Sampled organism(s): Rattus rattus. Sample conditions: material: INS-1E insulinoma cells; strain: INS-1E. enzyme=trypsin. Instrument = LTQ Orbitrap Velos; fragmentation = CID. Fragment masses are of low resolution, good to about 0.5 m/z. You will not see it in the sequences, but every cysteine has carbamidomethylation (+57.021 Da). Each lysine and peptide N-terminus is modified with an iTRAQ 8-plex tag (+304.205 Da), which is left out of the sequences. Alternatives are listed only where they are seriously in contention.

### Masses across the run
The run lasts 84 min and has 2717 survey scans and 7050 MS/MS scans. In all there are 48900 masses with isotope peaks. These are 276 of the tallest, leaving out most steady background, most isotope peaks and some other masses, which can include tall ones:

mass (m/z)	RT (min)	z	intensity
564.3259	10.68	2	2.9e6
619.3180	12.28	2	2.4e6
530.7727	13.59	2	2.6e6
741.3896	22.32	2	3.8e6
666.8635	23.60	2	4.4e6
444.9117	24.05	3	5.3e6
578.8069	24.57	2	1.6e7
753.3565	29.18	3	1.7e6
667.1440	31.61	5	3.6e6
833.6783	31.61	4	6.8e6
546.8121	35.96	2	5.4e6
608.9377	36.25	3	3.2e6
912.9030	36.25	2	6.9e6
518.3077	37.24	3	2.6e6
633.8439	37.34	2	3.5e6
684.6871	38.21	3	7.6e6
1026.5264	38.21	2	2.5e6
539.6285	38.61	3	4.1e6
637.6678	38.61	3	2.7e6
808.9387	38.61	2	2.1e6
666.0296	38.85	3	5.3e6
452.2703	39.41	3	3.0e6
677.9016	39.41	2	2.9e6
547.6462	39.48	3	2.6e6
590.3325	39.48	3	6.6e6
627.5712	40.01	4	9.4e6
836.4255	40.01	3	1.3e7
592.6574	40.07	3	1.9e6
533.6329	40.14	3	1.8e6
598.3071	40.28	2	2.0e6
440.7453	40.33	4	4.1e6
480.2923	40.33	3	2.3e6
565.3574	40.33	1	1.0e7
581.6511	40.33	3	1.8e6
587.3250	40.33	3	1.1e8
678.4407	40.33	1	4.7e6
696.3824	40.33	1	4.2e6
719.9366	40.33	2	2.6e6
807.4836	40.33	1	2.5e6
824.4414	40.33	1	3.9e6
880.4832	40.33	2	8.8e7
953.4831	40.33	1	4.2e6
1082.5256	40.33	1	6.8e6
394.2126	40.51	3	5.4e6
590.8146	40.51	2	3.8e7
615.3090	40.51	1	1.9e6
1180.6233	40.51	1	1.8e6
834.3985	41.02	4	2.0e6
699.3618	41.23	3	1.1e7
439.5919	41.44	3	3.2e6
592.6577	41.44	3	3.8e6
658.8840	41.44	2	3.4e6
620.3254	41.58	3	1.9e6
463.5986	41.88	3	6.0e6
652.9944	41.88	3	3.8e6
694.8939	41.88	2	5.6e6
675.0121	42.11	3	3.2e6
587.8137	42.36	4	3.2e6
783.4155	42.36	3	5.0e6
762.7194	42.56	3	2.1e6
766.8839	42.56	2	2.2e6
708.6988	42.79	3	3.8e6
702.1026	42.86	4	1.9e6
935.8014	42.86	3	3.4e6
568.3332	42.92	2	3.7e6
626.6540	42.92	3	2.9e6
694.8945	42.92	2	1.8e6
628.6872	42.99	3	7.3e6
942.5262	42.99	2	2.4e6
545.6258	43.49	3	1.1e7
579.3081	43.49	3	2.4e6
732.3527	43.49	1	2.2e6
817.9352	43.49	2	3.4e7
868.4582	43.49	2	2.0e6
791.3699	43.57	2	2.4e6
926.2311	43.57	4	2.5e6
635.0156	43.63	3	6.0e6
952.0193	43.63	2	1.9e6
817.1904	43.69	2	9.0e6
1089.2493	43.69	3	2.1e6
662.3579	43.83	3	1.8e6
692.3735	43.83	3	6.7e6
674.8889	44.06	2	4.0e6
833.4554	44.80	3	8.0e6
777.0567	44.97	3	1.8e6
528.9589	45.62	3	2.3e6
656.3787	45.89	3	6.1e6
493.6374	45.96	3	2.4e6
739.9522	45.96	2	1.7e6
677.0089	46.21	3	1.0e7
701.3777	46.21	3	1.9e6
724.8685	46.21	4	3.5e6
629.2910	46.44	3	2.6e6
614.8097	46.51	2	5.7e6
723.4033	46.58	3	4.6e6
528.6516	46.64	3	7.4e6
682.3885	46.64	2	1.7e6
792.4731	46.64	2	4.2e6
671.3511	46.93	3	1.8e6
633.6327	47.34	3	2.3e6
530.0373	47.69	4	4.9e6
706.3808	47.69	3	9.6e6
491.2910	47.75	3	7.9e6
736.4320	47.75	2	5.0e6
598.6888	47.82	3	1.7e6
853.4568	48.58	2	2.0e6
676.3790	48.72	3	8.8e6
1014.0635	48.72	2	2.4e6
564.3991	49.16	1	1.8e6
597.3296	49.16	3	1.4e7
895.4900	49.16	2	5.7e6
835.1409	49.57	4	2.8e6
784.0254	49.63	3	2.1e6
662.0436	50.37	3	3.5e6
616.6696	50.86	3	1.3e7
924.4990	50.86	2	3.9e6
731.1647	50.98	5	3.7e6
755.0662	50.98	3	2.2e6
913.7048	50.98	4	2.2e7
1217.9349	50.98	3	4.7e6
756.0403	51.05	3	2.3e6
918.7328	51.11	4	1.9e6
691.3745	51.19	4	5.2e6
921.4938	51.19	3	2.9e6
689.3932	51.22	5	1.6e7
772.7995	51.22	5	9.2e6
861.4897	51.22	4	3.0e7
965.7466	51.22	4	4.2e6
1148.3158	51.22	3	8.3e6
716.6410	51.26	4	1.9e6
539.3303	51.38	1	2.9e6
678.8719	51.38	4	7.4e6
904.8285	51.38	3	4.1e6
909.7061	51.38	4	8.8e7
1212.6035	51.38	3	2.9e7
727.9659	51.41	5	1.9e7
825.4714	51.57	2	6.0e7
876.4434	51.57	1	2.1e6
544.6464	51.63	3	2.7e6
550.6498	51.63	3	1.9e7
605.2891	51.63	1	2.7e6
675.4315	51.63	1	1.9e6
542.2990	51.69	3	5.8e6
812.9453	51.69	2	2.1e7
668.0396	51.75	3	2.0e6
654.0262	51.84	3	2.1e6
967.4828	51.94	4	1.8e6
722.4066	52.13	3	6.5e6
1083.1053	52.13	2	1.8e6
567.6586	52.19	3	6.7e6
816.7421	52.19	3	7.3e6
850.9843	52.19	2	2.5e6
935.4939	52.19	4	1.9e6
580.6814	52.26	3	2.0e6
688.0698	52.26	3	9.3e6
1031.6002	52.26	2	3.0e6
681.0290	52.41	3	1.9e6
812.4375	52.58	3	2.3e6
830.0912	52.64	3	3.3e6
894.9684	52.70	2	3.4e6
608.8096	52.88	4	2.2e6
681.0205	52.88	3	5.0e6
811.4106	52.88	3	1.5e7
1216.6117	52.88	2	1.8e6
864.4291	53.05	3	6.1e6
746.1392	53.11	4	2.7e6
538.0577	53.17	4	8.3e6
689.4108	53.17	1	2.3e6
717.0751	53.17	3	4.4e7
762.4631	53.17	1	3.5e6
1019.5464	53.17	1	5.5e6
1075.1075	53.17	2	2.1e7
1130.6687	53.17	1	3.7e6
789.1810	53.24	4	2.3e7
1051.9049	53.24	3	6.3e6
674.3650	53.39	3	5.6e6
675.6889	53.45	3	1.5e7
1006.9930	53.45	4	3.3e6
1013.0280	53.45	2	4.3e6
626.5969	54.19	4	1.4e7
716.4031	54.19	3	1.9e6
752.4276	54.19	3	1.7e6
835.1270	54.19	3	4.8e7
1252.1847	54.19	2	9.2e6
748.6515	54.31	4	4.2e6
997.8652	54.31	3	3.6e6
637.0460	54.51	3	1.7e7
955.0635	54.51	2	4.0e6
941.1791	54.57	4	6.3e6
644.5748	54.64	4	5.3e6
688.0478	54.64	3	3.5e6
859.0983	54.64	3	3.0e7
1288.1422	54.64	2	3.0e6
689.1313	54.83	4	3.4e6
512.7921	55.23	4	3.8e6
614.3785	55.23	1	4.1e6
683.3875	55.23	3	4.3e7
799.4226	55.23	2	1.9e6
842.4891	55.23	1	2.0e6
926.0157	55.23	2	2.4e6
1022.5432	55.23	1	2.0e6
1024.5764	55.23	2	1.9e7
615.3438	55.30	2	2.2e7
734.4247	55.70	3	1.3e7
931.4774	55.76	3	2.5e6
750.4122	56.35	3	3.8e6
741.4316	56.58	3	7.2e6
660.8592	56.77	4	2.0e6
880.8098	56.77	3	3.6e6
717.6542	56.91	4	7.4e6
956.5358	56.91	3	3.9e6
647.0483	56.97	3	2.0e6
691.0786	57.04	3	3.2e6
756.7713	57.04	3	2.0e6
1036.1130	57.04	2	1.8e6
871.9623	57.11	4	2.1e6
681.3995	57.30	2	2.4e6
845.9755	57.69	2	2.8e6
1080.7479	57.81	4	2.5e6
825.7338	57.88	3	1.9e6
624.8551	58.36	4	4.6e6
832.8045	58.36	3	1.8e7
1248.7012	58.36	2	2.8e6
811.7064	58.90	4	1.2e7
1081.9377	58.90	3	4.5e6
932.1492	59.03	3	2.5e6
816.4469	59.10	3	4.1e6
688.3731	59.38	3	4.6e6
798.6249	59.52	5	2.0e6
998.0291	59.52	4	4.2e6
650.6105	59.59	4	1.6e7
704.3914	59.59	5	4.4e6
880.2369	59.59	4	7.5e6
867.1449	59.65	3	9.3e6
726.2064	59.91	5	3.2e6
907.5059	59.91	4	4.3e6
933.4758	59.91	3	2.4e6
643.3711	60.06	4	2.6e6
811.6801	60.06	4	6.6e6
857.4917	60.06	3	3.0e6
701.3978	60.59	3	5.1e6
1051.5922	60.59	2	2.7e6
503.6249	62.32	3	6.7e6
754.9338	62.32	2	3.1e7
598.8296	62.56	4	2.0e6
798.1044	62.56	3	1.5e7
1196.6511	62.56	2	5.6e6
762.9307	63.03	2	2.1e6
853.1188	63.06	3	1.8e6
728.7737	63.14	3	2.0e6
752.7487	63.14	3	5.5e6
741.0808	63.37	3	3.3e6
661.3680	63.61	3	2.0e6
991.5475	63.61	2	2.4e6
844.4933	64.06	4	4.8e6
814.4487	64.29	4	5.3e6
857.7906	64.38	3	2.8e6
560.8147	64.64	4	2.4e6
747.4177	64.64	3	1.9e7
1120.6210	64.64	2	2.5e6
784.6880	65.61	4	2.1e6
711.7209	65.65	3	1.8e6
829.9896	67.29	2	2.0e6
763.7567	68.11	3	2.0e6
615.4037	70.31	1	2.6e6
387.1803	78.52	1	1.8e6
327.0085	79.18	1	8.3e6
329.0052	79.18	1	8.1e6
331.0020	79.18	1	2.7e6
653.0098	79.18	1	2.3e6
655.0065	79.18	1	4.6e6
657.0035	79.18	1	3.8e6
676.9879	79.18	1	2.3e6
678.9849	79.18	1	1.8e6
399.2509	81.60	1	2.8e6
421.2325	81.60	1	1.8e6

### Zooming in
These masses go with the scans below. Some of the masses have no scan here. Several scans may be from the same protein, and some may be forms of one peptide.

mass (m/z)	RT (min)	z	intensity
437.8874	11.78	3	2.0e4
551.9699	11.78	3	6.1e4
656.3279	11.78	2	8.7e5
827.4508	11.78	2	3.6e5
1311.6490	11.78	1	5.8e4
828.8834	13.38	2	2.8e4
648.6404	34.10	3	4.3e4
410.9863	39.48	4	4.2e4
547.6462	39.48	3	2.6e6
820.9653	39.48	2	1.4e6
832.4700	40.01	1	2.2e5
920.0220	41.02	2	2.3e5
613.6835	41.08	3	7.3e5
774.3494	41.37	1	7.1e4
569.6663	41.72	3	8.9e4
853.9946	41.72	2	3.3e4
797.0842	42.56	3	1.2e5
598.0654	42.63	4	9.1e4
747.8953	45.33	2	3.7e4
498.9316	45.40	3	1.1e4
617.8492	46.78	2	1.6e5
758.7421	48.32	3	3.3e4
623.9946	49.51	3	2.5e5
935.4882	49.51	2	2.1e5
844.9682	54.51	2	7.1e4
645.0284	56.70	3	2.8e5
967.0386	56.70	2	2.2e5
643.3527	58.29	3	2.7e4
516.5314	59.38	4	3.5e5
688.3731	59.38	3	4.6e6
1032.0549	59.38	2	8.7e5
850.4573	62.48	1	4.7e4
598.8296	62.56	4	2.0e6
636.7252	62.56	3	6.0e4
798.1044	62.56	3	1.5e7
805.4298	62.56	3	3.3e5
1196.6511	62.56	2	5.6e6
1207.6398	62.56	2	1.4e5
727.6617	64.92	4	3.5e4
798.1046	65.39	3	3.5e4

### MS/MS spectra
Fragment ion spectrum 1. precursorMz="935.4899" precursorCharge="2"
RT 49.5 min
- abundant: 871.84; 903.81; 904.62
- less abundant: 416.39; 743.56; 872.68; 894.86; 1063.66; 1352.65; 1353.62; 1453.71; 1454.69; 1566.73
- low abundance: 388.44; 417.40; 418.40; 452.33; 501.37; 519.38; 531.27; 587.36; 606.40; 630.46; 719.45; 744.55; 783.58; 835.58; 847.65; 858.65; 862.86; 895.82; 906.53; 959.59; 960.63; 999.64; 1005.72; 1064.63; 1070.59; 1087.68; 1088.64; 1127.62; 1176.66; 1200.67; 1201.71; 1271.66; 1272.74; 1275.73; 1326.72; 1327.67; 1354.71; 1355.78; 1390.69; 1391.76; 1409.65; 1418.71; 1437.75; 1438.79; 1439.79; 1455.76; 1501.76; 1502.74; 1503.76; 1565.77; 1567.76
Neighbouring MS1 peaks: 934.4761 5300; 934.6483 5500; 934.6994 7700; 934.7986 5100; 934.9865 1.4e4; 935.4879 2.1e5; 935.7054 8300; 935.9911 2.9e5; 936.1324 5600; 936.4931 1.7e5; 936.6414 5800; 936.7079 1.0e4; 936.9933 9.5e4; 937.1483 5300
Best candidate: M[Oxidation]M[Oxidation]ALQTDIVDLQR (good, 90%)
From: Inhibitor of nuclear factor kappa-B kinase subunit beta (Ikbkb, Q9QY78, Rattus norvegicus)
Ion assignments: 416.39 is y_3; 743.56 is y_6; 1437.75 is b_10-NH3; 744.55 is y_6 isotope; 1200.67 is y_10; 1127.62 is b_7; 959.59 is y_8; 1087.68 is y_9; 1438.79 is b_10-NH3 isotope; 858.65 is y_7; 1271.66 is y_11; 531.27 is y_4; 417.40 is y_3 isotope; 1272.74 is y_11 isotope; 960.63 is y_8 isotope; 1201.71 is y_10 isotope; 1088.64 is y_9 isotope

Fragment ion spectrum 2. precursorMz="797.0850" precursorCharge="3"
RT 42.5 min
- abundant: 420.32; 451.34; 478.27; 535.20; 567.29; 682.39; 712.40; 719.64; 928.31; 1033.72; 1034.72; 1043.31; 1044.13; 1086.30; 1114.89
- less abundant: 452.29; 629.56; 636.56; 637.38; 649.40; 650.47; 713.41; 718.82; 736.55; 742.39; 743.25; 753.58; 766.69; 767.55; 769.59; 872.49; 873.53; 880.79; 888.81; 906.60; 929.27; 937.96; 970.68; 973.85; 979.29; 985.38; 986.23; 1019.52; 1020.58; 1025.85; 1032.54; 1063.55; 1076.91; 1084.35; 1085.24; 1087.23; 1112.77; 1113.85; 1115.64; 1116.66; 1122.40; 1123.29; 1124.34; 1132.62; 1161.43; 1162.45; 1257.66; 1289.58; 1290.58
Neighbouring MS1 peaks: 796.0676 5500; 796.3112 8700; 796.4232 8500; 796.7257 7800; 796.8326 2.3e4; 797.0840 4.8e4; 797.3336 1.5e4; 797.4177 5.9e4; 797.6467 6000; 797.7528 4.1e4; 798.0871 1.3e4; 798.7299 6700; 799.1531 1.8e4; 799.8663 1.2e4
Best candidate: DDNEQLITQYEREK (firm, 99%)
From: C-Jun-amino-terminal kinase-interacting protein 4 (Spag9, A0A0G2K6E8, Rattus norvegicus)
Ion assignments: 928.31 is y_12²⁺; 535.20 is b_2; 420.32 is b_1; 451.34 is y_1; 1019.52 is b_6; 906.60 is b_5; 649.40 is b_3; 1257.66 is y_7; 1132.62 is b_7; 742.39 is y_9²⁺; 736.55 is y_3; 1020.58 is b_6 isotope; 629.56 is y_7²⁺

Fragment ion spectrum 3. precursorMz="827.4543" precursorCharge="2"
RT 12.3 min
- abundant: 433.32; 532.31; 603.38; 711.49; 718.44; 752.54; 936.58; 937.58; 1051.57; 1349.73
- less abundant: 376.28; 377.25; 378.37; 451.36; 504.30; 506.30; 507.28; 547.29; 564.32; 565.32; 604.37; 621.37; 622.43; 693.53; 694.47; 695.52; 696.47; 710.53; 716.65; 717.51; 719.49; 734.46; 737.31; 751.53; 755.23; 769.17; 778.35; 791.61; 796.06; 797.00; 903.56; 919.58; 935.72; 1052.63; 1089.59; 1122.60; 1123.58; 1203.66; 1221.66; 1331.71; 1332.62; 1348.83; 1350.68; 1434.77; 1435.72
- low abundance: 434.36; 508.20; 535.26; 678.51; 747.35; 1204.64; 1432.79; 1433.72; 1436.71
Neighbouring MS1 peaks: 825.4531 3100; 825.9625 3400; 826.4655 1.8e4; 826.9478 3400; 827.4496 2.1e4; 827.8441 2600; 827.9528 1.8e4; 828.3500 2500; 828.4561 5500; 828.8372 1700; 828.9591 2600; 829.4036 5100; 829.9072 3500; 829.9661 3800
Best candidate: QVAN[Deamidated]GQGENK (firm, 98%)
From: C-Jun-amino-terminal kinase-interacting protein 4 (Spag9, A0A0G2K6E8, Rattus norvegicus)
Ion assignments: 936.58 is y_6; 718.44 is b_4; 433.32 is b_1; 937.58 is y_6 isotope; 1051.57 is y_7; 603.38 is b_3; 532.31 is b_2; 565.32 is y_2; 1122.60 is y_8; 719.49 is b_4 isotope; 751.53 is y_4; 1221.66 is y_9; 1052.63 is y_7 isotope; 1089.59 is b_8; 734.46 is y_4-NH3; 451.36 is y_1; 694.47 is y_3; 504.30 is a_2; 547.29 is y_2-H2O; 903.56 is b_6; 919.58 is y_6-NH3; 604.37 is b_3 isotope; 1123.58 is y_8 isotope

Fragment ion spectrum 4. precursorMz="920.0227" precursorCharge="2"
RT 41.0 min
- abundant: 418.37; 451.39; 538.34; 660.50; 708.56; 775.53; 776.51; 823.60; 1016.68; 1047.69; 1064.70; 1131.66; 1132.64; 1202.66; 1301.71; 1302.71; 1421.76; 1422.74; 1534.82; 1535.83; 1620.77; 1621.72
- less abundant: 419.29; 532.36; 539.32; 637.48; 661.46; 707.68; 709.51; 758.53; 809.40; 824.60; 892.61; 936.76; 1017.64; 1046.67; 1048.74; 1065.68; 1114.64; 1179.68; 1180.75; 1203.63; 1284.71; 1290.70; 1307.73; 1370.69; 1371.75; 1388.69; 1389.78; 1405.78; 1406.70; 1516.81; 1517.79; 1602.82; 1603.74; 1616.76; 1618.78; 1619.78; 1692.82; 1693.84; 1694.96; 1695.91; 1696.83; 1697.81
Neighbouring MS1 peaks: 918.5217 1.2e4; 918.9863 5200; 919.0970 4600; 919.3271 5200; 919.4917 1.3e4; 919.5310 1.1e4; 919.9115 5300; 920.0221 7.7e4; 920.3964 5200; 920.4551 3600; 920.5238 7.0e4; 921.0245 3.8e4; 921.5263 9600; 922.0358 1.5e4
Best candidate: LNQDQLDAVSK (firm, 99%)
From: Caprin-1 (Caprin1, Q5M9G3, Rattus norvegicus)
Ion assignments: 1131.66 is b_7; 775.53 is b_4; 708.56 is y_4; 1301.71 is b_9; 538.34 is y_2; 1132.64 is b_7 isotope; 1421.76 is y_10; 418.37 is b_1; 1202.66 is b_8; 1064.70 is y_7; 1302.71 is b_9 isotope; 776.51 is b_4 isotope; 1422.74 is y_10 isotope; 451.39 is y_1; 823.60 is y_5; 1047.69 is y_7-NH3; 1016.68 is b_6; 660.50 is b_3; 709.51 is y_4 isotope; 532.36 is b_2; 1203.63 is b_8 isotope; 1065.68 is y_7 isotope; 1179.68 is y_8; 1370.69 is b_10-H2O; 1046.67 is y_7-H2O; 637.48 is y_3; 1388.69 is b_10; 1017.64 is b_6 isotope; 1114.64 is b_7-NH3; 936.76 is y_6; 758.53 is b_4-NH3; 1290.70 is y_9-NH3; 1048.74 is y_7-NH3 isotope; 1307.73 is y_9; 539.32 is y_2 isotope; 419.29 is b_1 isotope; 824.60 is y_5 isotope; 1284.71 is b_9-NH3; 1180.75 is y_8 isotope; 661.46 is b_3 isotope; 1389.78 is b_10 isotope

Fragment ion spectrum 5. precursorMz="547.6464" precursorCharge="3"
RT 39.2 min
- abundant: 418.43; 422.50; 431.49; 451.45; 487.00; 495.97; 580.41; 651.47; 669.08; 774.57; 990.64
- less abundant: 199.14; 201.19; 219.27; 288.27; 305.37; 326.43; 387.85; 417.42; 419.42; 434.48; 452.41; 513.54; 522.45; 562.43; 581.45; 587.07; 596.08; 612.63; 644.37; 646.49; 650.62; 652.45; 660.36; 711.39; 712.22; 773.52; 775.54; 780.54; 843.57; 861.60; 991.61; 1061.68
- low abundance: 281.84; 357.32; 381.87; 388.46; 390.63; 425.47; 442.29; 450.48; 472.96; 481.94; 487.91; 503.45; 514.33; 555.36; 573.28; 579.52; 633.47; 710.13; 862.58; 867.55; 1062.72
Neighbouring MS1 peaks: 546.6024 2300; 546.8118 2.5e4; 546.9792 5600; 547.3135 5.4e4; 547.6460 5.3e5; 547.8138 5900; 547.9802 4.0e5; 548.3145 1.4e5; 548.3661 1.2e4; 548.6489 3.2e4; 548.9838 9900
Best candidate: ILDQSEAEK (firm, 99%)
From: Major vault protein (Mvp, Q62667, Rattus norvegicus)
Ion assignments: 451.45 is y_1; 580.41 is y_2; 651.47 is y_3; 418.43 is b_1; 487.00 is b_6-H2O²⁺; 495.97 is b_6²⁺; 774.57 is b_4; 990.64 is b_6; 431.49 is b_5²⁺; 422.50 is b_5-H2O²⁺; 596.08 is b_8²⁺; 581.45 is y_2 isotope; 652.45 is y_3 isotope; 522.45 is b_7-H2O²⁺; 452.41 is y_1 isotope; 646.49 is b_3; 562.43 is y_2-H2O; 326.43 is y_3²⁺; 991.61 is b_6 isotope; 861.60 is b_5; 775.54 is b_4 isotope; 434.48 is y_5²⁺; 780.54 is y_4; 419.42 is b_1 isotope; 1061.68 is b_7; 843.57 is b_5-H2O; 513.54 is b_2-H2O; 612.63 is y_8²⁺; 387.85 is b_4²⁺; 633.47 is y_3-H2O; 867.55 is y_5; 862.58 is b_5 isotope; 1062.72 is b_7 isotope; 503.45 is a_2

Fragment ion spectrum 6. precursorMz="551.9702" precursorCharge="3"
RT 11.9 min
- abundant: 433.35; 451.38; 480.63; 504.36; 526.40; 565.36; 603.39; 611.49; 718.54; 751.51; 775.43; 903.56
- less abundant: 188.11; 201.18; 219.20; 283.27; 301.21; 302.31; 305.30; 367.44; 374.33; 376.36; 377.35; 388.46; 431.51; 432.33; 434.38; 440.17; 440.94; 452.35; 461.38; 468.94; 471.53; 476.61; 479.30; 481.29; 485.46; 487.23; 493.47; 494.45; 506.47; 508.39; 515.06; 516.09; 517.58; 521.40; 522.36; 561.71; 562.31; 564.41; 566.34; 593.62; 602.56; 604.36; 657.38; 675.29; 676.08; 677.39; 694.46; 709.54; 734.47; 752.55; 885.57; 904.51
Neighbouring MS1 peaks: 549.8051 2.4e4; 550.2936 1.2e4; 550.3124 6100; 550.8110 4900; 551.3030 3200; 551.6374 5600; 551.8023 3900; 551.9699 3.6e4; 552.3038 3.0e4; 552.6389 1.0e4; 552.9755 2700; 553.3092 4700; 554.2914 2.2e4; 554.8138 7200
Same neutral mass as scan 3, at another charge and at about the same time. Recurring here: that scan's b_1, b_3, b_4, b_6, y_1, y_2, y_3 and y_4.
Best candidate: QVAN[Deamidated]GQGENK (good, 95%)
From: C-Jun-amino-terminal kinase-interacting protein 4 (Spag9, A0A0G2K6E8, Rattus norvegicus)
Ion assignments: 433.35 is b_1; 565.36 is y_2; 603.39 is b_3; 451.38 is y_1; 526.40 is y_7²⁺; 751.51 is y_4; 718.54 is b_4; 903.56 is b_6; 611.49 is y_9²⁺; 504.36 is a_2; 775.43 is b_5; 602.56 is b_9²⁺ or y_9-H2O²⁺; 566.34 is y_2 isotope; 283.27 is y_2²⁺; 604.36 is b_3 isotope; 694.46 is y_3; 734.47 is y_4-NH3; 904.51 is b_6 isotope; 468.94 is y_6²⁺; 752.55 is y_4 isotope; 388.46 is b_5²⁺; 677.39 is y_3-NH3; 885.57 is b_6-H2O

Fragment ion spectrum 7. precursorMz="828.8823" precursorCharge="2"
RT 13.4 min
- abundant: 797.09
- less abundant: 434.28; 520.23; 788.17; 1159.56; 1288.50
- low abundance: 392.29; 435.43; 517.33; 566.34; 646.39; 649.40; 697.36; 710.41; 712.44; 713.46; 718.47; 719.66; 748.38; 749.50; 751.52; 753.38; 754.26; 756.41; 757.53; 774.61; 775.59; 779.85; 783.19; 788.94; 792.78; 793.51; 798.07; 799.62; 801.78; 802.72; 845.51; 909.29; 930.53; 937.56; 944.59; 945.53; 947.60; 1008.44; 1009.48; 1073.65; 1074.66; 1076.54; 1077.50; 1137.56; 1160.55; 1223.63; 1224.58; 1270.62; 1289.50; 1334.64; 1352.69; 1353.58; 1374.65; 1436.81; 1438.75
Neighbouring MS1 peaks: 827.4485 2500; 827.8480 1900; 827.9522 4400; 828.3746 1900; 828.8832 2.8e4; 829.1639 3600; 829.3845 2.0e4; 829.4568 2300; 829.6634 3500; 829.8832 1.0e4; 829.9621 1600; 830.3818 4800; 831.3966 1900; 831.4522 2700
Best candidate: EM[Oxidation]EQAVEQCGR (good, 90%)
From: Inhibitor of nuclear factor kappa-B kinase subunit beta (Ikbkb, Q9QY78, Rattus norvegicus)
Ion assignments: 434.28 is b_1; 520.23 is y_4; 649.40 is y_5; 748.38 is y_6; 947.60 is y_8; 1076.54 is y_9; 1223.63 is y_10; 710.41 is b_3; 1137.56 is b_7; 1008.44 is b_6; 1009.48 is b_6 isotope; 435.43 is b_1 isotope; 749.50 is y_6 isotope; 1077.50 is y_9 isotope; 1224.58 is y_10 isotope

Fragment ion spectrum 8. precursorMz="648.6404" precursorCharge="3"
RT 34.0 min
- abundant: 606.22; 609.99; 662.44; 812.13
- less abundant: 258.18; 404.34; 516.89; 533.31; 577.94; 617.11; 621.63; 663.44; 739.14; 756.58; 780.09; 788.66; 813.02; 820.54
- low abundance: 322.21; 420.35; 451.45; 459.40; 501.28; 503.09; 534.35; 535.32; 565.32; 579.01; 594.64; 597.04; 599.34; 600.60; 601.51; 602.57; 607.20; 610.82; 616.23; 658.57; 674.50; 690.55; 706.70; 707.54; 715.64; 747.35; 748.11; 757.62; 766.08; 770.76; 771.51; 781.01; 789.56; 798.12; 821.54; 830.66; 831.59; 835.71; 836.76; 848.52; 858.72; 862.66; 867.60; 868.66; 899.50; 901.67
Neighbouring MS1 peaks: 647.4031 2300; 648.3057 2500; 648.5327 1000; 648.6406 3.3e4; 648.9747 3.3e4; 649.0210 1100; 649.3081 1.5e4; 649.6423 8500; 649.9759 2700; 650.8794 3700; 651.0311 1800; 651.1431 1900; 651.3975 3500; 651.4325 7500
Best candidate: VEEVRDAM[Oxidation]ENEM[Oxidation]R (firm, 99%)
From: MICOS complex subunit Mic60 (Immt, Q3KR86, Rattus norvegicus)
Ion assignments: 662.44 is b_3; 812.13 is b_11²⁺; 533.31 is b_2; 516.89 is b_6²⁺; 404.34 is b_1; 663.44 is b_3 isotope; 322.21 is y_2; 565.32 is y_4; 534.35 is b_2 isotope

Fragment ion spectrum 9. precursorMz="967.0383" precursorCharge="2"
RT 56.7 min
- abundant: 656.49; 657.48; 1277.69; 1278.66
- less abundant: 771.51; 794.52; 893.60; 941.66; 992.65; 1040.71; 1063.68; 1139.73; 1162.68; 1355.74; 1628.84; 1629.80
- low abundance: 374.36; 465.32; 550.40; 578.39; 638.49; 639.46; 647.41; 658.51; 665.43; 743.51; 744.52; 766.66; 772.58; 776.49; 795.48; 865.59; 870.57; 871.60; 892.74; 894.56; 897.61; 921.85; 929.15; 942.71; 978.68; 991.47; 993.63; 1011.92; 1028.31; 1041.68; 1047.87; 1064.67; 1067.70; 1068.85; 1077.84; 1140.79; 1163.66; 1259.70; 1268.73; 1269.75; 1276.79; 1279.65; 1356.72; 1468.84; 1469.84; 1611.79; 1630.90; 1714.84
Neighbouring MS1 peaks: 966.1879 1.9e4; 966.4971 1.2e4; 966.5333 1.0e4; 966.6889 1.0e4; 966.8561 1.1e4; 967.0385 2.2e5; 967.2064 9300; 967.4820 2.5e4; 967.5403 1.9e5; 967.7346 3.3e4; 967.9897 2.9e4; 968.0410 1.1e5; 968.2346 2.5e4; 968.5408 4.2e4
Best candidate: CLSEVVAVDPSILAR (firm, 99%)
From: Nipped-B protein (Nipbl, A0A0G2K0J4, Rattus norvegicus)
Ion assignments: 656.49 is y_6; 1277.69 is b_9; 657.48 is y_6 isotope; 1278.66 is b_9 isotope; 893.60 is b_5; 992.65 is b_6; 1063.68 is b_7; 794.52 is b_4; 1162.68 is b_8; 1040.71 is y_10; 941.66 is y_9; 1139.73 is y_11; 771.51 is y_7; 1355.74 is y_13; 465.32 is b_1; 993.63 is b_6 isotope; 1064.67 is b_7 isotope; 1163.66 is b_8 isotope; 1468.84 is y_14; 894.56 is b_5 isotope; 1041.68 is y_10 isotope; 578.39 is b_2; 638.49 is y_6-H2O; 870.57 is y_8; 776.49 is b_4-H2O; 1140.79 is y_11 isotope; 1469.84 is y_14 isotope; 795.48 is b_4 isotope; 665.43 is b_3; 1268.73 is y_12; 865.59 is a_5; 772.58 is y_7 isotope; 942.71 is y_9 isotope; 647.41 is b_3-H2O; 1269.75 is y_12 isotope; 550.40 is a_2; 871.60 is y_8 isotope; 1259.70 is b_9-H2O

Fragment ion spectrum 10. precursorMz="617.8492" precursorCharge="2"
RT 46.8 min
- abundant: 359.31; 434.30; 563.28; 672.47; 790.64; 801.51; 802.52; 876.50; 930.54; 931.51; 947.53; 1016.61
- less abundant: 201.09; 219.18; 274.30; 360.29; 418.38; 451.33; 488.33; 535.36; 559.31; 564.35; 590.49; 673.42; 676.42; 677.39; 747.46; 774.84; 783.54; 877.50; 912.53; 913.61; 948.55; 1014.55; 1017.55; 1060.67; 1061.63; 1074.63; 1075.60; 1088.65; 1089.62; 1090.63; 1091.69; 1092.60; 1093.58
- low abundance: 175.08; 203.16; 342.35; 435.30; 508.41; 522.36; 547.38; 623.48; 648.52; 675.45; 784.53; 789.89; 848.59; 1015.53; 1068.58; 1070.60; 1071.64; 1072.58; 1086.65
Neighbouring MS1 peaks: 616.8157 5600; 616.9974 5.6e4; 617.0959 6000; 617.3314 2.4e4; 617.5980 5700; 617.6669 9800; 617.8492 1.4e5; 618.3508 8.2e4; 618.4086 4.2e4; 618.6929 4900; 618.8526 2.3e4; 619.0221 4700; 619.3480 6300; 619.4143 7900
Best candidate: EELAEALR (firm, 99%)
From: DNA replication licensing factor MCM4 (Mcm4, A6JSR9, Rattus norvegicus)
Ion assignments: 801.51 is y_7; 672.47 is y_6; 434.30 is b_1; 876.50 is b_5; 563.28 is b_2; 359.31 is y_3; 947.53 is b_6; 802.52 is y_7 isotope; 676.42 is b_3; 559.31 is y_5; 747.46 is b_4; 877.50 is b_5 isotope; 948.55 is b_6 isotope; 1060.67 is b_7; 673.42 is y_6 isotope; 783.54 is y_7-H2O; 535.36 is a_2; 488.33 is y_4; 564.35 is b_2 isotope; 677.39 is b_3 isotope; 1061.63 is b_7 isotope; 360.29 is y_3 isotope; 175.08 is y_1; 848.59 is a_5; 435.30 is b_1 isotope; 342.35 is y_3-NH3; 648.52 is a_3

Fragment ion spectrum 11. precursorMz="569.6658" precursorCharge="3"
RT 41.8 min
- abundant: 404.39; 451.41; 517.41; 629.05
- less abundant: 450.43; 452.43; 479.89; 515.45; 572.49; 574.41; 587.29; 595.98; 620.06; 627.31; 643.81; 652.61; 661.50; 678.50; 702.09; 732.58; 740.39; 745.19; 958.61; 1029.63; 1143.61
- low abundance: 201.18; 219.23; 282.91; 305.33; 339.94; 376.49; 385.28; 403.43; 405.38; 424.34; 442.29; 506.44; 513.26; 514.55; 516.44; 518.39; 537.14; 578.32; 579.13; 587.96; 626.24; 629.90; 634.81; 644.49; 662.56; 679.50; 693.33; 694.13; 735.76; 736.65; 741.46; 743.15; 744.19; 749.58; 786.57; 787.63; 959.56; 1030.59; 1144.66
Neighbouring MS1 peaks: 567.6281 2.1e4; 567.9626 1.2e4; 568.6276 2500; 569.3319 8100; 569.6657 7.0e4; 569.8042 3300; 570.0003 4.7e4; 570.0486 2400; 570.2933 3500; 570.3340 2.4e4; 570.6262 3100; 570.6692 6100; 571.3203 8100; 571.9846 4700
Best candidate: VLGPDGDANLK (firm, 99%)
From: Plasma protease C1 inhibitor (Serping1, Q6P734, Rattus norvegicus)
Ion assignments: 451.41 is y_1; 629.05 is b_10²⁺; 404.39 is b_1; 517.41 is b_2; 678.50 is y_3; 452.43 is y_1 isotope; 652.61 is y_10²⁺; 572.49 is b_9²⁺; 958.61 is b_7; 574.41 is b_3; 1143.61 is b_9; 661.50 is y_3-NH3; 479.89 is b_7²⁺; 515.45 is b_8²⁺; 595.98 is y_9²⁺; 1029.63 is b_8; 518.39 is b_2 isotope; 786.57 is b_5; 1144.66 is b_9 isotope; 405.38 is b_1 isotope; 679.50 is y_3 isotope; 749.58 is y_4; 959.56 is b_7 isotope; 1030.59 is b_8 isotope; 662.56 is y_3-NH3 isotope; 787.63 is b_5 isotope

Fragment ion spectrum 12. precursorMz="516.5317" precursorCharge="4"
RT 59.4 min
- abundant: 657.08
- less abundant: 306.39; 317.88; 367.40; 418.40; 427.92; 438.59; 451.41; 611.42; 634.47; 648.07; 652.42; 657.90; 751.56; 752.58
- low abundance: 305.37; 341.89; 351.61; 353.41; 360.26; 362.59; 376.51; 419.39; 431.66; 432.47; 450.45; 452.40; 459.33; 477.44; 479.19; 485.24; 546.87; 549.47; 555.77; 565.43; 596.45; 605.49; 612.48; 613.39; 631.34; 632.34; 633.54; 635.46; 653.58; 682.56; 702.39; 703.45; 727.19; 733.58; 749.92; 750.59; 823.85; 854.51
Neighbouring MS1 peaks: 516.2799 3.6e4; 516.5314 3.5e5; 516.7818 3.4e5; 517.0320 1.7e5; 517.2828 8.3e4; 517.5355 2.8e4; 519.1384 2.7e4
Best candidate: LFSVPDFVGDACK (firm, 99%)
From: Major vault protein (Mvp, Q62667, Rattus norvegicus)
Ion assignments: 657.08 is y_9²⁺; 751.56 is b_4; 451.41 is y_1; 611.42 is y_2; 418.40 is b_1; 652.42 is b_3; 427.92 is y_5²⁺; 306.39 is y_2²⁺; 752.58 is b_4 isotope; 341.89 is y_3²⁺; 605.49 is b_8²⁺; 565.43 is b_2; 452.40 is y_1 isotope; 653.58 is b_3 isotope; 477.44 is y_6²⁺; 612.48 is y_2 isotope; 419.39 is b_1 isotope

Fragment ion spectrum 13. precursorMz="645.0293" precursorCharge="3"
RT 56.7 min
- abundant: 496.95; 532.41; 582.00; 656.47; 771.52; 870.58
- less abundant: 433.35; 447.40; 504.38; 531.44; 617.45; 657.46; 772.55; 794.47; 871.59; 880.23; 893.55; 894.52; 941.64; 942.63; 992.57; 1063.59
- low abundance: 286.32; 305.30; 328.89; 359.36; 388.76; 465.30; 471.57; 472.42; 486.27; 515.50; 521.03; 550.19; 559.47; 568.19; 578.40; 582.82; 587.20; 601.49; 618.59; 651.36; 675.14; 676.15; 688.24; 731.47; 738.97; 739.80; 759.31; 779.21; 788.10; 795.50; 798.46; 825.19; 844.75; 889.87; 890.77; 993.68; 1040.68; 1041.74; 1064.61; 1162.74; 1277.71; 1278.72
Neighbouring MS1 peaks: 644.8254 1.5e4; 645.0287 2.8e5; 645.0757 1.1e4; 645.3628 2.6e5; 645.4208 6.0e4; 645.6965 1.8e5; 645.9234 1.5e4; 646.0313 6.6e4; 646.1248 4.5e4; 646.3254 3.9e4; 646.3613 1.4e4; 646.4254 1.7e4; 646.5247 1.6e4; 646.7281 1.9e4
The same neutral mass as scan 9, at another charge and at about the same time. Shared peaks include scan 9's b_7, b_8, b_9, y_6, y_7, y_8, y_9 and y_10.
Best candidate: CLSEVVAVDPSILAR (firm, 99%)
From: Nipped-B protein (Nipbl, A0A0G2K0J4, Rattus norvegicus)
Ion assignments: 532.41 is b_7²⁺; 771.52 is y_7; 496.95 is b_6²⁺; 656.47 is y_6; 870.58 is y_8; 582.00 is b_8²⁺; 893.55 is b_5; 447.40 is b_5²⁺; 772.55 is y_7 isotope; 941.64 is y_9; 871.59 is y_8 isotope; 657.46 is y_6 isotope; 794.47 is b_4; 1063.59 is b_7; 992.57 is b_6; 880.23 is b_14²⁺; 942.63 is y_9 isotope; 894.52 is b_5 isotope; 844.75 is b_13²⁺; 328.89 is y_6²⁺; 779.21 is b_12-H2O²⁺; 1064.61 is b_7 isotope; 521.03 is y_10²⁺; 993.68 is b_6 isotope; 1277.71 is b_9; 1162.74 is b_8; 359.36 is y_3; 578.40 is b_2; 1040.68 is y_10; 795.50 is b_4 isotope; 1041.74 is y_10 isotope; 1278.72 is b_9 isotope

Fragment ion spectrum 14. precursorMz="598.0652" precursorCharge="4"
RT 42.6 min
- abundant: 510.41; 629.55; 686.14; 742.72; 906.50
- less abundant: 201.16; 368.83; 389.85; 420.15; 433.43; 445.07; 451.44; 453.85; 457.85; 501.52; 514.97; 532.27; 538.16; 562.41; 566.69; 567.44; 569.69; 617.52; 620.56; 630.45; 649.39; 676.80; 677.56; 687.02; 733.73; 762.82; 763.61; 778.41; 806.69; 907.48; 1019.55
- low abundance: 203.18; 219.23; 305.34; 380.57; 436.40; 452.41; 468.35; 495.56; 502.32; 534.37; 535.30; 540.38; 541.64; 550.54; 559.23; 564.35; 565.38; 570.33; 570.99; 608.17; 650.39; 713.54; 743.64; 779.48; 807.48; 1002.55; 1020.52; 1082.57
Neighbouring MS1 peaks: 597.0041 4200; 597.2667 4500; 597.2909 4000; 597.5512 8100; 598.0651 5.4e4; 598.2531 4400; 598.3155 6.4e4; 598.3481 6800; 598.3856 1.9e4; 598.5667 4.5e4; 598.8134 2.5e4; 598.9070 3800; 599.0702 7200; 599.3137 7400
The same neutral mass as scan 2, in a different charge state and at about the same time. Shared peaks include scan 2's b_3, b_5, b_6, y_1, y_7²⁺ and y_9²⁺.
Best candidate: DDNEQLITQYEREK (firm, 99%)
From: C-Jun-amino-terminal kinase-interacting protein 4 (Spag9, A0A0G2K6E8, Rattus norvegicus)
Ion assignments: 686.14 is y_8²⁺; 629.55 is y_7²⁺; 742.72 is y_9²⁺; 510.41 is b_6²⁺; 906.50 is b_5; 514.97 is y_5²⁺; 451.44 is y_1; 389.85 is b_4²⁺; 453.85 is b_5²⁺; 1019.55 is b_6; 806.69 is y_10²⁺; 566.69 is b_7²⁺; 617.52 is b_8²⁺; 649.39 is b_3; 420.15 is b_1 or y_7³⁺; 778.41 is b_4; 433.43 is y_4²⁺ or y_1-H2O; 907.48 is b_5 isotope; 368.83 is y_3²⁺; 562.41 is y_2-H2O; 1020.52 is b_6 isotope; 452.41 is y_1 isotope; 779.48 is b_4 isotope; 1002.55 is b_6-NH3; 650.39 is b_3 isotope

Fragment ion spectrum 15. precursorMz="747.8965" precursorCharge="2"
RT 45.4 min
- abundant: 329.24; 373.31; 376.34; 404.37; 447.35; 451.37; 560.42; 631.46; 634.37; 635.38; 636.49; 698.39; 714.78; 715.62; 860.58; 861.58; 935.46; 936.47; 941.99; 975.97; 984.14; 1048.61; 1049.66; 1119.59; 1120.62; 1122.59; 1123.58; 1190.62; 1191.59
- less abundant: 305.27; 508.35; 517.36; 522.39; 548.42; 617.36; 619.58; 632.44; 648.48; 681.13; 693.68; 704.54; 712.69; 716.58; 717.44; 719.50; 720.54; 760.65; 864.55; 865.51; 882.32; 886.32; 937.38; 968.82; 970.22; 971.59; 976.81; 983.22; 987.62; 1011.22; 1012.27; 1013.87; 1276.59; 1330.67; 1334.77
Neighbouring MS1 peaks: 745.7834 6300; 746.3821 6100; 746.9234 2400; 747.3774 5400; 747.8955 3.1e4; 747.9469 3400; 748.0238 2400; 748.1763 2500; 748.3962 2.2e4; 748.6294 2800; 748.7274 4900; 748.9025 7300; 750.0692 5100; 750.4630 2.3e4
Best candidate: AALANDFDTPR (firm, 99%)
From: cysteine--tRNA ligase (Cars2, A0A8I5ZXZ9, Rattus norvegicus)
Ion assignments: 635.38 is y_5; 860.58 is b_6; 376.34 is b_1; 1122.59 is b_8; 373.31 is y_3; 1119.59 is y_10; 935.46 is y_8; 447.35 is b_2; 1048.61 is y_9; 1123.58 is b_8 isotope; 1120.62 is y_10 isotope; 560.42 is b_3; 936.47 is y_8 isotope; 636.49 is y_5 isotope; 631.46 is b_4; 861.58 is b_6 isotope; 1049.66 is y_9 isotope; 864.55 is y_7; 617.36 is y_5-H2O; 632.44 is b_4 isotope

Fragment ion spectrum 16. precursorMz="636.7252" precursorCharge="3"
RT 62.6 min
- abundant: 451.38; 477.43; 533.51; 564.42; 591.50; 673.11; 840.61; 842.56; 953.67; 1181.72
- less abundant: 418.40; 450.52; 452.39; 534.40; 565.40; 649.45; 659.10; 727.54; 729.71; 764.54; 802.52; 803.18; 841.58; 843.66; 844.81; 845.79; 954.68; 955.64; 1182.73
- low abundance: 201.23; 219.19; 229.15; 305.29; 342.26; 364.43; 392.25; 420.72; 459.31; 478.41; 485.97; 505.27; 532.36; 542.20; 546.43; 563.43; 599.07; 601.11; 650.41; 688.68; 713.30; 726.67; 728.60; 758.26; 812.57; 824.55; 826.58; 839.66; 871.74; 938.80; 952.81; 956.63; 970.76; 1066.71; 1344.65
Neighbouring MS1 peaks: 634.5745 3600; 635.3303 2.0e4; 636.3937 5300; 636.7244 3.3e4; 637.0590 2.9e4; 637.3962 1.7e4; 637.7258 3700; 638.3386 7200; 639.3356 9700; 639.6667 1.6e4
Best candidate: IDPPLIIDYLK (firm, 99%)
From: Poly [ADP-ribose] polymerase (Parp14, F1LZ05, Rattus norvegicus)
Ion assignments: 451.38 is y_1; 564.42 is y_2; 673.11 is b_9²⁺; 591.50 is y_7²⁺ or b_8²⁺; 533.51 is b_2; 953.67 is b_6; 840.61 is b_5; 477.43 is b_6²⁺; 1181.72 is b_8 or y_7; 842.56 is y_4; 727.54 is y_3 or b_4; 729.71 is b_10²⁺; 452.39 is y_1 isotope; 843.66 is y_4 isotope; 418.40 is b_1; 954.68 is b_6 isotope; 534.40 is b_2 isotope; 565.40 is y_2 isotope; 841.58 is b_5 isotope; 688.68 is y_9²⁺; 1066.71 is b_7; 824.55 is y_4-H2O

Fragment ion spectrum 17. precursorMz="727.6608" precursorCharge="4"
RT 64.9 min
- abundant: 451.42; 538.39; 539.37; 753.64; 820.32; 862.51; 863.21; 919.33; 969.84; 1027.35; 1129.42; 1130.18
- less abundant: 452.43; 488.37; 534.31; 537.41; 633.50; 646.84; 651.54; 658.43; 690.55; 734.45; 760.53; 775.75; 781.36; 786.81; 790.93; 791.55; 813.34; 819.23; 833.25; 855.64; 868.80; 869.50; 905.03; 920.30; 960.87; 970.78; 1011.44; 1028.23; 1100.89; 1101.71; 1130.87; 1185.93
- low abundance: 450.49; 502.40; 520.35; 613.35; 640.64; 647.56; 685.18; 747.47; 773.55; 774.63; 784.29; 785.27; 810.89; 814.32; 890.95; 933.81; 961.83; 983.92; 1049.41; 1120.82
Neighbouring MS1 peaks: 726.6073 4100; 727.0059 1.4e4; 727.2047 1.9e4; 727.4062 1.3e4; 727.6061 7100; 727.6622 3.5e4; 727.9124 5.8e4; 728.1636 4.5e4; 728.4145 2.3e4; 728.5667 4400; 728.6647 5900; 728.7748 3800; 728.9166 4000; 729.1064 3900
Best candidate: LENVLLDSEGHIVLTDFGLSK (firm, 99%)
From: Ribosomal protein S6 kinase (Rps6ka4, D3ZSB7, Rattus norvegicus)
Ion assignments: 538.39 is y_2; 1129.42 is b_18²⁺; 1027.35 is b_16²⁺; 451.42 is y_1; 919.33 is b_14²⁺; 862.51 is b_13²⁺; 969.84 is b_15²⁺; 539.37 is y_2 isotope; 651.54 is y_3; 1100.89 is b_17²⁺; 960.87 is b_15-H2O²⁺; 813.34 is b_12²⁺; 452.43 is y_1 isotope; 760.53 is b_4; 1185.93 is b_19²⁺

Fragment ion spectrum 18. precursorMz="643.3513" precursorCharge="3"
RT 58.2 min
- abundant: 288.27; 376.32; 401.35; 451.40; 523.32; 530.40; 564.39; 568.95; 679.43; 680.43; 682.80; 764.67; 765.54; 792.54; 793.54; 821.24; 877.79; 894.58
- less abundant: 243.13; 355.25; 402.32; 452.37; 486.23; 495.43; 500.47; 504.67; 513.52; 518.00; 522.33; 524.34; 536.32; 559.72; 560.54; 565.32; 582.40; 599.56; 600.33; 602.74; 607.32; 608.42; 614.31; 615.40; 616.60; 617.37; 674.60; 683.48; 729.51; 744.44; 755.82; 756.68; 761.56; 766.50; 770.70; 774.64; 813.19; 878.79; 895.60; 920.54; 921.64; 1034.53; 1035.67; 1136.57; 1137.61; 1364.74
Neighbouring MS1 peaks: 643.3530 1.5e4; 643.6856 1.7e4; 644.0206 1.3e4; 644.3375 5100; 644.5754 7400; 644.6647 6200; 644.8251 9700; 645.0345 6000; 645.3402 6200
Best candidate: AFLEENQLDYIIR (firm, 99%)
From: Serine/threonine-protein phosphatase 5 (Ppp5c, P53042, Rattus norvegicus)
Ion assignments: 679.43 is y_5; 568.95 is b_7²⁺; 821.24 is b_11²⁺; 792.54 is y_6; 877.79 is b_12²⁺; 523.32 is b_2; 765.54 is b_4; 764.67 is b_10²⁺; 564.39 is y_4; 680.43 is y_5 isotope; 793.54 is y_6 isotope; 894.58 is b_5; 401.35 is y_3; 376.32 is b_1; 682.80 is b_9²⁺; 288.27 is y_2; 608.42 is a_3; 766.50 is b_4 isotope; 616.60 is b_8-H2O²⁺; 920.54 is y_7; 1136.57 is b_7; 565.32 is y_4 isotope; 524.34 is b_2 isotope; 895.60 is b_5 isotope; 1034.53 is y_8; 582.40 is y_9²⁺; 518.00 is y_8²⁺; 921.64 is y_7 isotope; 1035.67 is y_8 isotope; 1137.61 is b_7 isotope; 402.32 is y_3 isotope; 1364.74 is b_9; 495.43 is a_2

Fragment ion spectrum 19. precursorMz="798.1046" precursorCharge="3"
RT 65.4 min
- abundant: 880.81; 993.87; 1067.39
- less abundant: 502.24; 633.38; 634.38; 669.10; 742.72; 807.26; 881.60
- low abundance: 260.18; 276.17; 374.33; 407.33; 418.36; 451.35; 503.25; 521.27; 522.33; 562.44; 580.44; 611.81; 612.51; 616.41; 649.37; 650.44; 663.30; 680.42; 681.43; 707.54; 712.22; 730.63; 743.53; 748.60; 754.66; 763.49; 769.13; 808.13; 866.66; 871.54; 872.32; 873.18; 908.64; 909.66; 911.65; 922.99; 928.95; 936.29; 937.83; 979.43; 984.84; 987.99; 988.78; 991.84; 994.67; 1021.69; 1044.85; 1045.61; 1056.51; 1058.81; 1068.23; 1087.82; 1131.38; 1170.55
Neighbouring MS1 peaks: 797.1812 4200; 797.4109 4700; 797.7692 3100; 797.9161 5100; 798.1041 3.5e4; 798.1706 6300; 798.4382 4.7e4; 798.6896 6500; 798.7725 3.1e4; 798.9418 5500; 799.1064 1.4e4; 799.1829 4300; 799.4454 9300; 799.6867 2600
Best candidate: LTGKDVNFEFPEFQL (firm, 99%)
From: Small ribosomal subunit protein eS7 (Rps7, P62083, Rattus norvegicus)
Ion assignments: 880.81 is b_10²⁺; 993.87 is b_12²⁺; 1067.39 is b_13²⁺; 633.38 is y_5; 807.26 is b_9²⁺; 502.24 is b_2-NH3; 634.38 is y_5 isotope; 742.72 is b_8²⁺; 669.10 is b_7²⁺; 503.25 is b_2-NH3 isotope; 1131.38 is b_14²⁺; 562.44 is b_5²⁺; 418.36 is b_1; 937.83 is y_13²⁺; 987.99 is y_14²⁺

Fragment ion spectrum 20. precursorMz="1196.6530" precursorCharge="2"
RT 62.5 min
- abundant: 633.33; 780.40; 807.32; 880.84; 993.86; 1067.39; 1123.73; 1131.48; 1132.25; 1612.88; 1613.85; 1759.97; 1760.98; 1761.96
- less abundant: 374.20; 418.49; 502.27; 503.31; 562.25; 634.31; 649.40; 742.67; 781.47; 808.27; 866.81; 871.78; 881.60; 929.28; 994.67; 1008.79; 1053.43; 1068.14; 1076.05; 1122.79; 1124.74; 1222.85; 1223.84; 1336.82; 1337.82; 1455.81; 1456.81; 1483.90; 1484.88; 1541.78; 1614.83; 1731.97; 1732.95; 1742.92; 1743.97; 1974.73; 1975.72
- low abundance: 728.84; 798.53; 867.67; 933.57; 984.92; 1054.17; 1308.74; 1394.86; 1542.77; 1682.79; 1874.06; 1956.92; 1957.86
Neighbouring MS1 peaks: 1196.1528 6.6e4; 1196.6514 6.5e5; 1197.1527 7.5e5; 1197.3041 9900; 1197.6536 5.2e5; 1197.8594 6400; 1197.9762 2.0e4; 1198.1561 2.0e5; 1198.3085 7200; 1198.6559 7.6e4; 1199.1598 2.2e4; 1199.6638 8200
Same neutral mass as scan 19, at another charge, but 3 min earlier. The peaks in common include scan 19's b_1, b_8²⁺, b_9²⁺, b_10²⁺, b_12²⁺, b_13²⁺, b_14²⁺ and y_5.
Best candidate: LTGKDVNFEFPEFQL (firm, 99%)
From: Small ribosomal subunit protein eS7 (Rps7, P62083, Rattus norvegicus)
Ion assignments: 1759.97 is b_10; 1760.98 is b_10 isotope; 880.84 is b_10²⁺; 1612.88 is b_9; 1123.73 is b_5; 993.86 is b_12²⁺; 807.32 is b_9²⁺; 633.33 is y_5; 1613.85 is b_9 isotope; 1131.48 is b_14²⁺; 1067.39 is b_13²⁺; 780.40 is y_6; 1124.74 is b_5 isotope; 634.31 is y_5 isotope; 1483.90 is b_8; 1336.82 is b_7; 1222.85 is b_6; 1337.82 is b_7 isotope; 1484.88 is b_8 isotope; 742.67 is b_8²⁺; 418.49 is b_1; 1731.97 is a_10; 781.47 is y_6 isotope; 1455.81 is a_8; 1742.92 is b_10-NH3; 1008.79 is b_4; 1223.84 is b_6 isotope; 1743.97 is b_10-NH3 isotope; 1957.86 is y_14-H2O isotope; 1956.92 is y_14-H2O; 1874.06 is y_13; 1308.74 is a_7

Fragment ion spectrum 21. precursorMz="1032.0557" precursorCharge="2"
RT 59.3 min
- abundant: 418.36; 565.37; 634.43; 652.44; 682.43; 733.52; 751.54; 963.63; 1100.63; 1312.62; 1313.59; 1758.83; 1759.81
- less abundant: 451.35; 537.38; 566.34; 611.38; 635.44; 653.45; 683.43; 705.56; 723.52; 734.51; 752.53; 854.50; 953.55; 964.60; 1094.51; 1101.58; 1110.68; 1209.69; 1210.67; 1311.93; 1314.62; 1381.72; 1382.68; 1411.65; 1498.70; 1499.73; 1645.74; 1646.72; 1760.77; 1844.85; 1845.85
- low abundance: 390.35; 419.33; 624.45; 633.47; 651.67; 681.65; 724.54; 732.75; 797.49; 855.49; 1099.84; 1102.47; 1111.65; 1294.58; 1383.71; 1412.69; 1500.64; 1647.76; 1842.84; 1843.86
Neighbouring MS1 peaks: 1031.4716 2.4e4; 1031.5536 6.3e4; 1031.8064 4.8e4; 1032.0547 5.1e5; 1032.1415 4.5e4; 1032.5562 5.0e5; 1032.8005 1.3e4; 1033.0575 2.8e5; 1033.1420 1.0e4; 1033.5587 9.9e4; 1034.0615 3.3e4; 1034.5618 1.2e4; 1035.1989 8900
The same neutral mass as scan 12, in a different charge state and at about the same time. Shared peaks include that scan's b_1, b_2, b_3, b_4, y_1 and y_2.
Best candidate: LFSVPDFVGDACK (firm, 99%)
From: Major vault protein (Mvp, Q62667, Rattus norvegicus)
Ion assignments: 1312.62 is y_9; 1313.59 is y_9 isotope; 733.52 is b_4-H2O; 751.54 is b_4; 634.43 is b_3-H2O; 418.36 is b_1; 682.43 is y_3; 1100.63 is y_7; 565.37 is b_2; 652.44 is b_3; 963.63 is b_6; 1645.74 is y_12; 854.50 is y_5; 1646.72 is y_12 isotope; 1381.72 is b_10; 734.51 is b_4-H2O isotope; 1498.70 is y_11; 1101.58 is y_7 isotope; 1382.68 is b_10 isotope; 723.52 is a_4; 752.53 is b_4 isotope; 964.60 is b_6 isotope; 1209.69 is b_8; 1499.73 is y_11 isotope; 635.44 is b_3-H2O isotope; 1411.65 is y_10; 683.43 is y_3 isotope; 953.55 is y_6; 451.35 is y_1; 537.38 is a_2; 1210.67 is b_8 isotope; 1110.68 is b_7; 653.45 is b_3 isotope; 566.34 is b_2 isotope; 611.38 is y_2; 1412.69 is y_10 isotope; 390.35 is a_1; 855.49 is y_5 isotope; 624.45 is a_3; 419.33 is b_1 isotope; 1294.58 is y_9-H2O; 797.49 is y_4; 1111.65 is b_7 isotope

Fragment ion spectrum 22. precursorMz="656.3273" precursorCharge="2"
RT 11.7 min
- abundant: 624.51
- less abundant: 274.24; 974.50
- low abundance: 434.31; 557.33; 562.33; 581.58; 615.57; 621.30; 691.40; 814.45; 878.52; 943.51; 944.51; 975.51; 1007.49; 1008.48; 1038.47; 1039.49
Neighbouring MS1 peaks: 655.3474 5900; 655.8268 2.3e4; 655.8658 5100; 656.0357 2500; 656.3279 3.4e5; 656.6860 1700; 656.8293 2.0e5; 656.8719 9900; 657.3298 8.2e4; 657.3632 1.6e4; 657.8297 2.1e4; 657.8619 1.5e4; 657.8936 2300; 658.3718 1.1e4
Best candidate: EQEM[Oxidation]AEVR (good, 90%)
From: Lamin B2 (Lmnb2, D3ZLC1, Rattus norvegicus)
Ion assignments: 274.24 is y_2; 1038.47 is b_6; 434.31 is b_1; 691.40 is b_3; 1039.49 is b_6 isotope; 562.33 is b_2

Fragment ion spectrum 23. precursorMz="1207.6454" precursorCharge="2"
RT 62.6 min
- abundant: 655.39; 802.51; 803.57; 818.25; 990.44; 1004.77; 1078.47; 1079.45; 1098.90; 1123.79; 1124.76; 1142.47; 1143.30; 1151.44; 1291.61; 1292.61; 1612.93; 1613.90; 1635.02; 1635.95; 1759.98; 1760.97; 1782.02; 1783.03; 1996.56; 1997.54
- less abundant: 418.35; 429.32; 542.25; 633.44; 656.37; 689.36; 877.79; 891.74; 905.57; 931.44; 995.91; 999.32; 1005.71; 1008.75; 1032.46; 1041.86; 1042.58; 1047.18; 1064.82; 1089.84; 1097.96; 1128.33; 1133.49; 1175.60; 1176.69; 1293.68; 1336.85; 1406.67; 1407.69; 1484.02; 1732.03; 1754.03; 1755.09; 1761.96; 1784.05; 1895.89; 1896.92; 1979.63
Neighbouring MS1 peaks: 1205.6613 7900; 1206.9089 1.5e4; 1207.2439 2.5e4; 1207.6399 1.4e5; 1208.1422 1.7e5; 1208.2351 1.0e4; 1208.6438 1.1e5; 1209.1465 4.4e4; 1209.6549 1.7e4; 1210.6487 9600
Relative to scan 19, the neutral mass is about 21.98 Da heavier. Shared peaks include scan 19's b_1. Shifted by that mass, divided by the ion's charge: scan 19's b_12²⁺ to 1004.77, b_14²⁺ to 1142.47, y_5 to 655.39, y_14²⁺ to 999.32.
Best candidate: LTGKDVNFEFPEFQL, carrying a sodium ion in place of a proton (+21.982 Da) at an undetermined site (good, 90%)
From: Small ribosomal subunit protein eS7 (Rps7, P62083, Rattus norvegicus)
Ion assignments: 1123.79 is b_5; 1291.61 is y_10; 1292.61 is y_10 isotope; 1004.77 is b_12²⁺; 1142.47 is b_14²⁺; 802.51 is y_6; 1612.93 is b_9; 1078.47 is y_8; 1759.98 is b_10; 1124.76 is b_5 isotope; 1760.97 is b_10 isotope; 655.39 is y_5; 1613.90 is b_9 isotope; 1079.45 is y_8 isotope; 803.57 is y_6 isotope; 418.35 is b_1; 1407.69 is y_11 isotope; 1406.67 is y_11; 1895.89 is y_13; 1336.85 is b_7; 931.44 is y_7; 1008.75 is b_4; 656.37 is y_5 isotope; 999.32 is y_14²⁺; 1175.60 is y_9-NH3; 1732.03 is a_10; 1484.02 is b_8; 1896.92 is y_13 isotope

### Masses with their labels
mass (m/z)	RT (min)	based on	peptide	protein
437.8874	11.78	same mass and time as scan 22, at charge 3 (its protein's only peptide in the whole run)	EQEM[Oxidation]AEVR	Lmnb2 (rests on one peptide)
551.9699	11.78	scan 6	QVAN[Deamidated]GQGENK	Spag9
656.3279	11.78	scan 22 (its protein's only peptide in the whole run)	EQEM[Oxidation]AEVR	Lmnb2 (rests on one peptide)
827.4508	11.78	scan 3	QVAN[Deamidated]GQGENK	Spag9
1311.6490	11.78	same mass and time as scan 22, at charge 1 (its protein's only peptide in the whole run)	EQEM[Oxidation]AEVR	Lmnb2 (rests on one peptide)
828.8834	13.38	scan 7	EM[Oxidation]EQAVEQCGR	Ikbkb
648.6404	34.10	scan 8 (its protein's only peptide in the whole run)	VEEVRDAM[Oxidation]ENEM[Oxidation]R	Immt (rests on one peptide)
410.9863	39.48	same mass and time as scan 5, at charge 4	ILDQSEAEK	Mvp
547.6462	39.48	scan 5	ILDQSEAEK	Mvp
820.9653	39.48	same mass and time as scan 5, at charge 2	ILDQSEAEK	Mvp
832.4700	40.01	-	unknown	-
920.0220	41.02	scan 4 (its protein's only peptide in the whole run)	LNQDQLDAVSK	Caprin1 (rests on one peptide)
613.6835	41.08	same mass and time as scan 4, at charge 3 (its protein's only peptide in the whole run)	LNQDQLDAVSK	Caprin1 (rests on one peptide)
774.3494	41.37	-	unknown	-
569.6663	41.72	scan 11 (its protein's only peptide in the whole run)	VLGPDGDANLK	Serping1 (rests on one peptide)
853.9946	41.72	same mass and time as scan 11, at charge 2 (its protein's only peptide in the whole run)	VLGPDGDANLK	Serping1 (rests on one peptide)
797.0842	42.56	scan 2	DDNEQLITQYEREK	Spag9
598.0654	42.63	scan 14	DDNEQLITQYEREK	Spag9
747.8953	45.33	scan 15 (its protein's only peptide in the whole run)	AALANDFDTPR	Cars2 (rests on one peptide)
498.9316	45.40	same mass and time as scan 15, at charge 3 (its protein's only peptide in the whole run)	AALANDFDTPR	Cars2 (rests on one peptide)
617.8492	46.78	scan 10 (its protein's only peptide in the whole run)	EELAEALR	Mcm4 (rests on one peptide)
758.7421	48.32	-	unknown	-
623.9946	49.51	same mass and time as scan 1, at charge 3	M[Oxidation]M[Oxidation]ALQTDIVDLQR	Ikbkb
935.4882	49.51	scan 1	M[Oxidation]M[Oxidation]ALQTDIVDLQR	Ikbkb
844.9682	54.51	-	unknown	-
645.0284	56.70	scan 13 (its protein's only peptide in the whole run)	CLSEVVAVDPSILAR	Nipbl (rests on one peptide)
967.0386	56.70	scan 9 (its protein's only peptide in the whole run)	CLSEVVAVDPSILAR	Nipbl (rests on one peptide)
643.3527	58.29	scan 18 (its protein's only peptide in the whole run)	AFLEENQLDYIIR	Ppp5c (rests on one peptide)
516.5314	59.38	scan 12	LFSVPDFVGDACK	Mvp
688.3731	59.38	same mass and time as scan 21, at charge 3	LFSVPDFVGDACK	Mvp
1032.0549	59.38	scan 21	LFSVPDFVGDACK	Mvp
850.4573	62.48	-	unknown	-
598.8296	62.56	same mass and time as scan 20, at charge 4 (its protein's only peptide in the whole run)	LTGKDVNFEFPEFQL	Rps7 (rests on one peptide)
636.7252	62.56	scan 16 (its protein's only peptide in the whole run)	IDPPLIIDYLK	Parp14 (rests on one peptide)
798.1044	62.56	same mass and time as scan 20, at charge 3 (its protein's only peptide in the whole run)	LTGKDVNFEFPEFQL	Rps7 (rests on one peptide)
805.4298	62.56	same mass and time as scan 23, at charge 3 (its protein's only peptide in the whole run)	LTGKDVNFEFPEFQL + a sodium ion in place of a proton (+21.982 Da) (site open)	Rps7 (rests on one peptide)
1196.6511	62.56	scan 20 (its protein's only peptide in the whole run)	LTGKDVNFEFPEFQL	Rps7 (rests on one peptide)
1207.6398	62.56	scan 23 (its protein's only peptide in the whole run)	LTGKDVNFEFPEFQL with a sodium ion in place of a proton (+21.982 Da) (unlocalised)	Rps7 (rests on one peptide)
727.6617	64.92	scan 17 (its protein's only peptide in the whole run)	LENVLLDSEGHIVLTDFGLSK	Rps6ka4 (rests on one peptide)
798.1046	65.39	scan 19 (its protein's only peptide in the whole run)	LTGKDVNFEFPEFQL	Rps7 (rests on one peptide)

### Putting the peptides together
- Scans 1 and 7: 2 peptides of Inhibitor of nuclear factor kappa-B kinase subunit beta (Ikbkb, Q9QY78, Rattus norvegicus). These scans cover residues 516-526 and 537-549 of its 757 residues.
- Scans 2, 3, 6 and 14: 2 peptides of C-Jun-amino-terminal kinase-interacting protein 4 (Spag9, A0A0G2K6E8, Rattus norvegicus). These scans cover residues 80-93 and 660-669 of its 1352 residues.
- Scans 5, 12 and 21: 2 peptides of Major vault protein (Mvp, Q62667, Rattus norvegicus). These scans cover residues 561-573 and 693-701 of its 861 residues.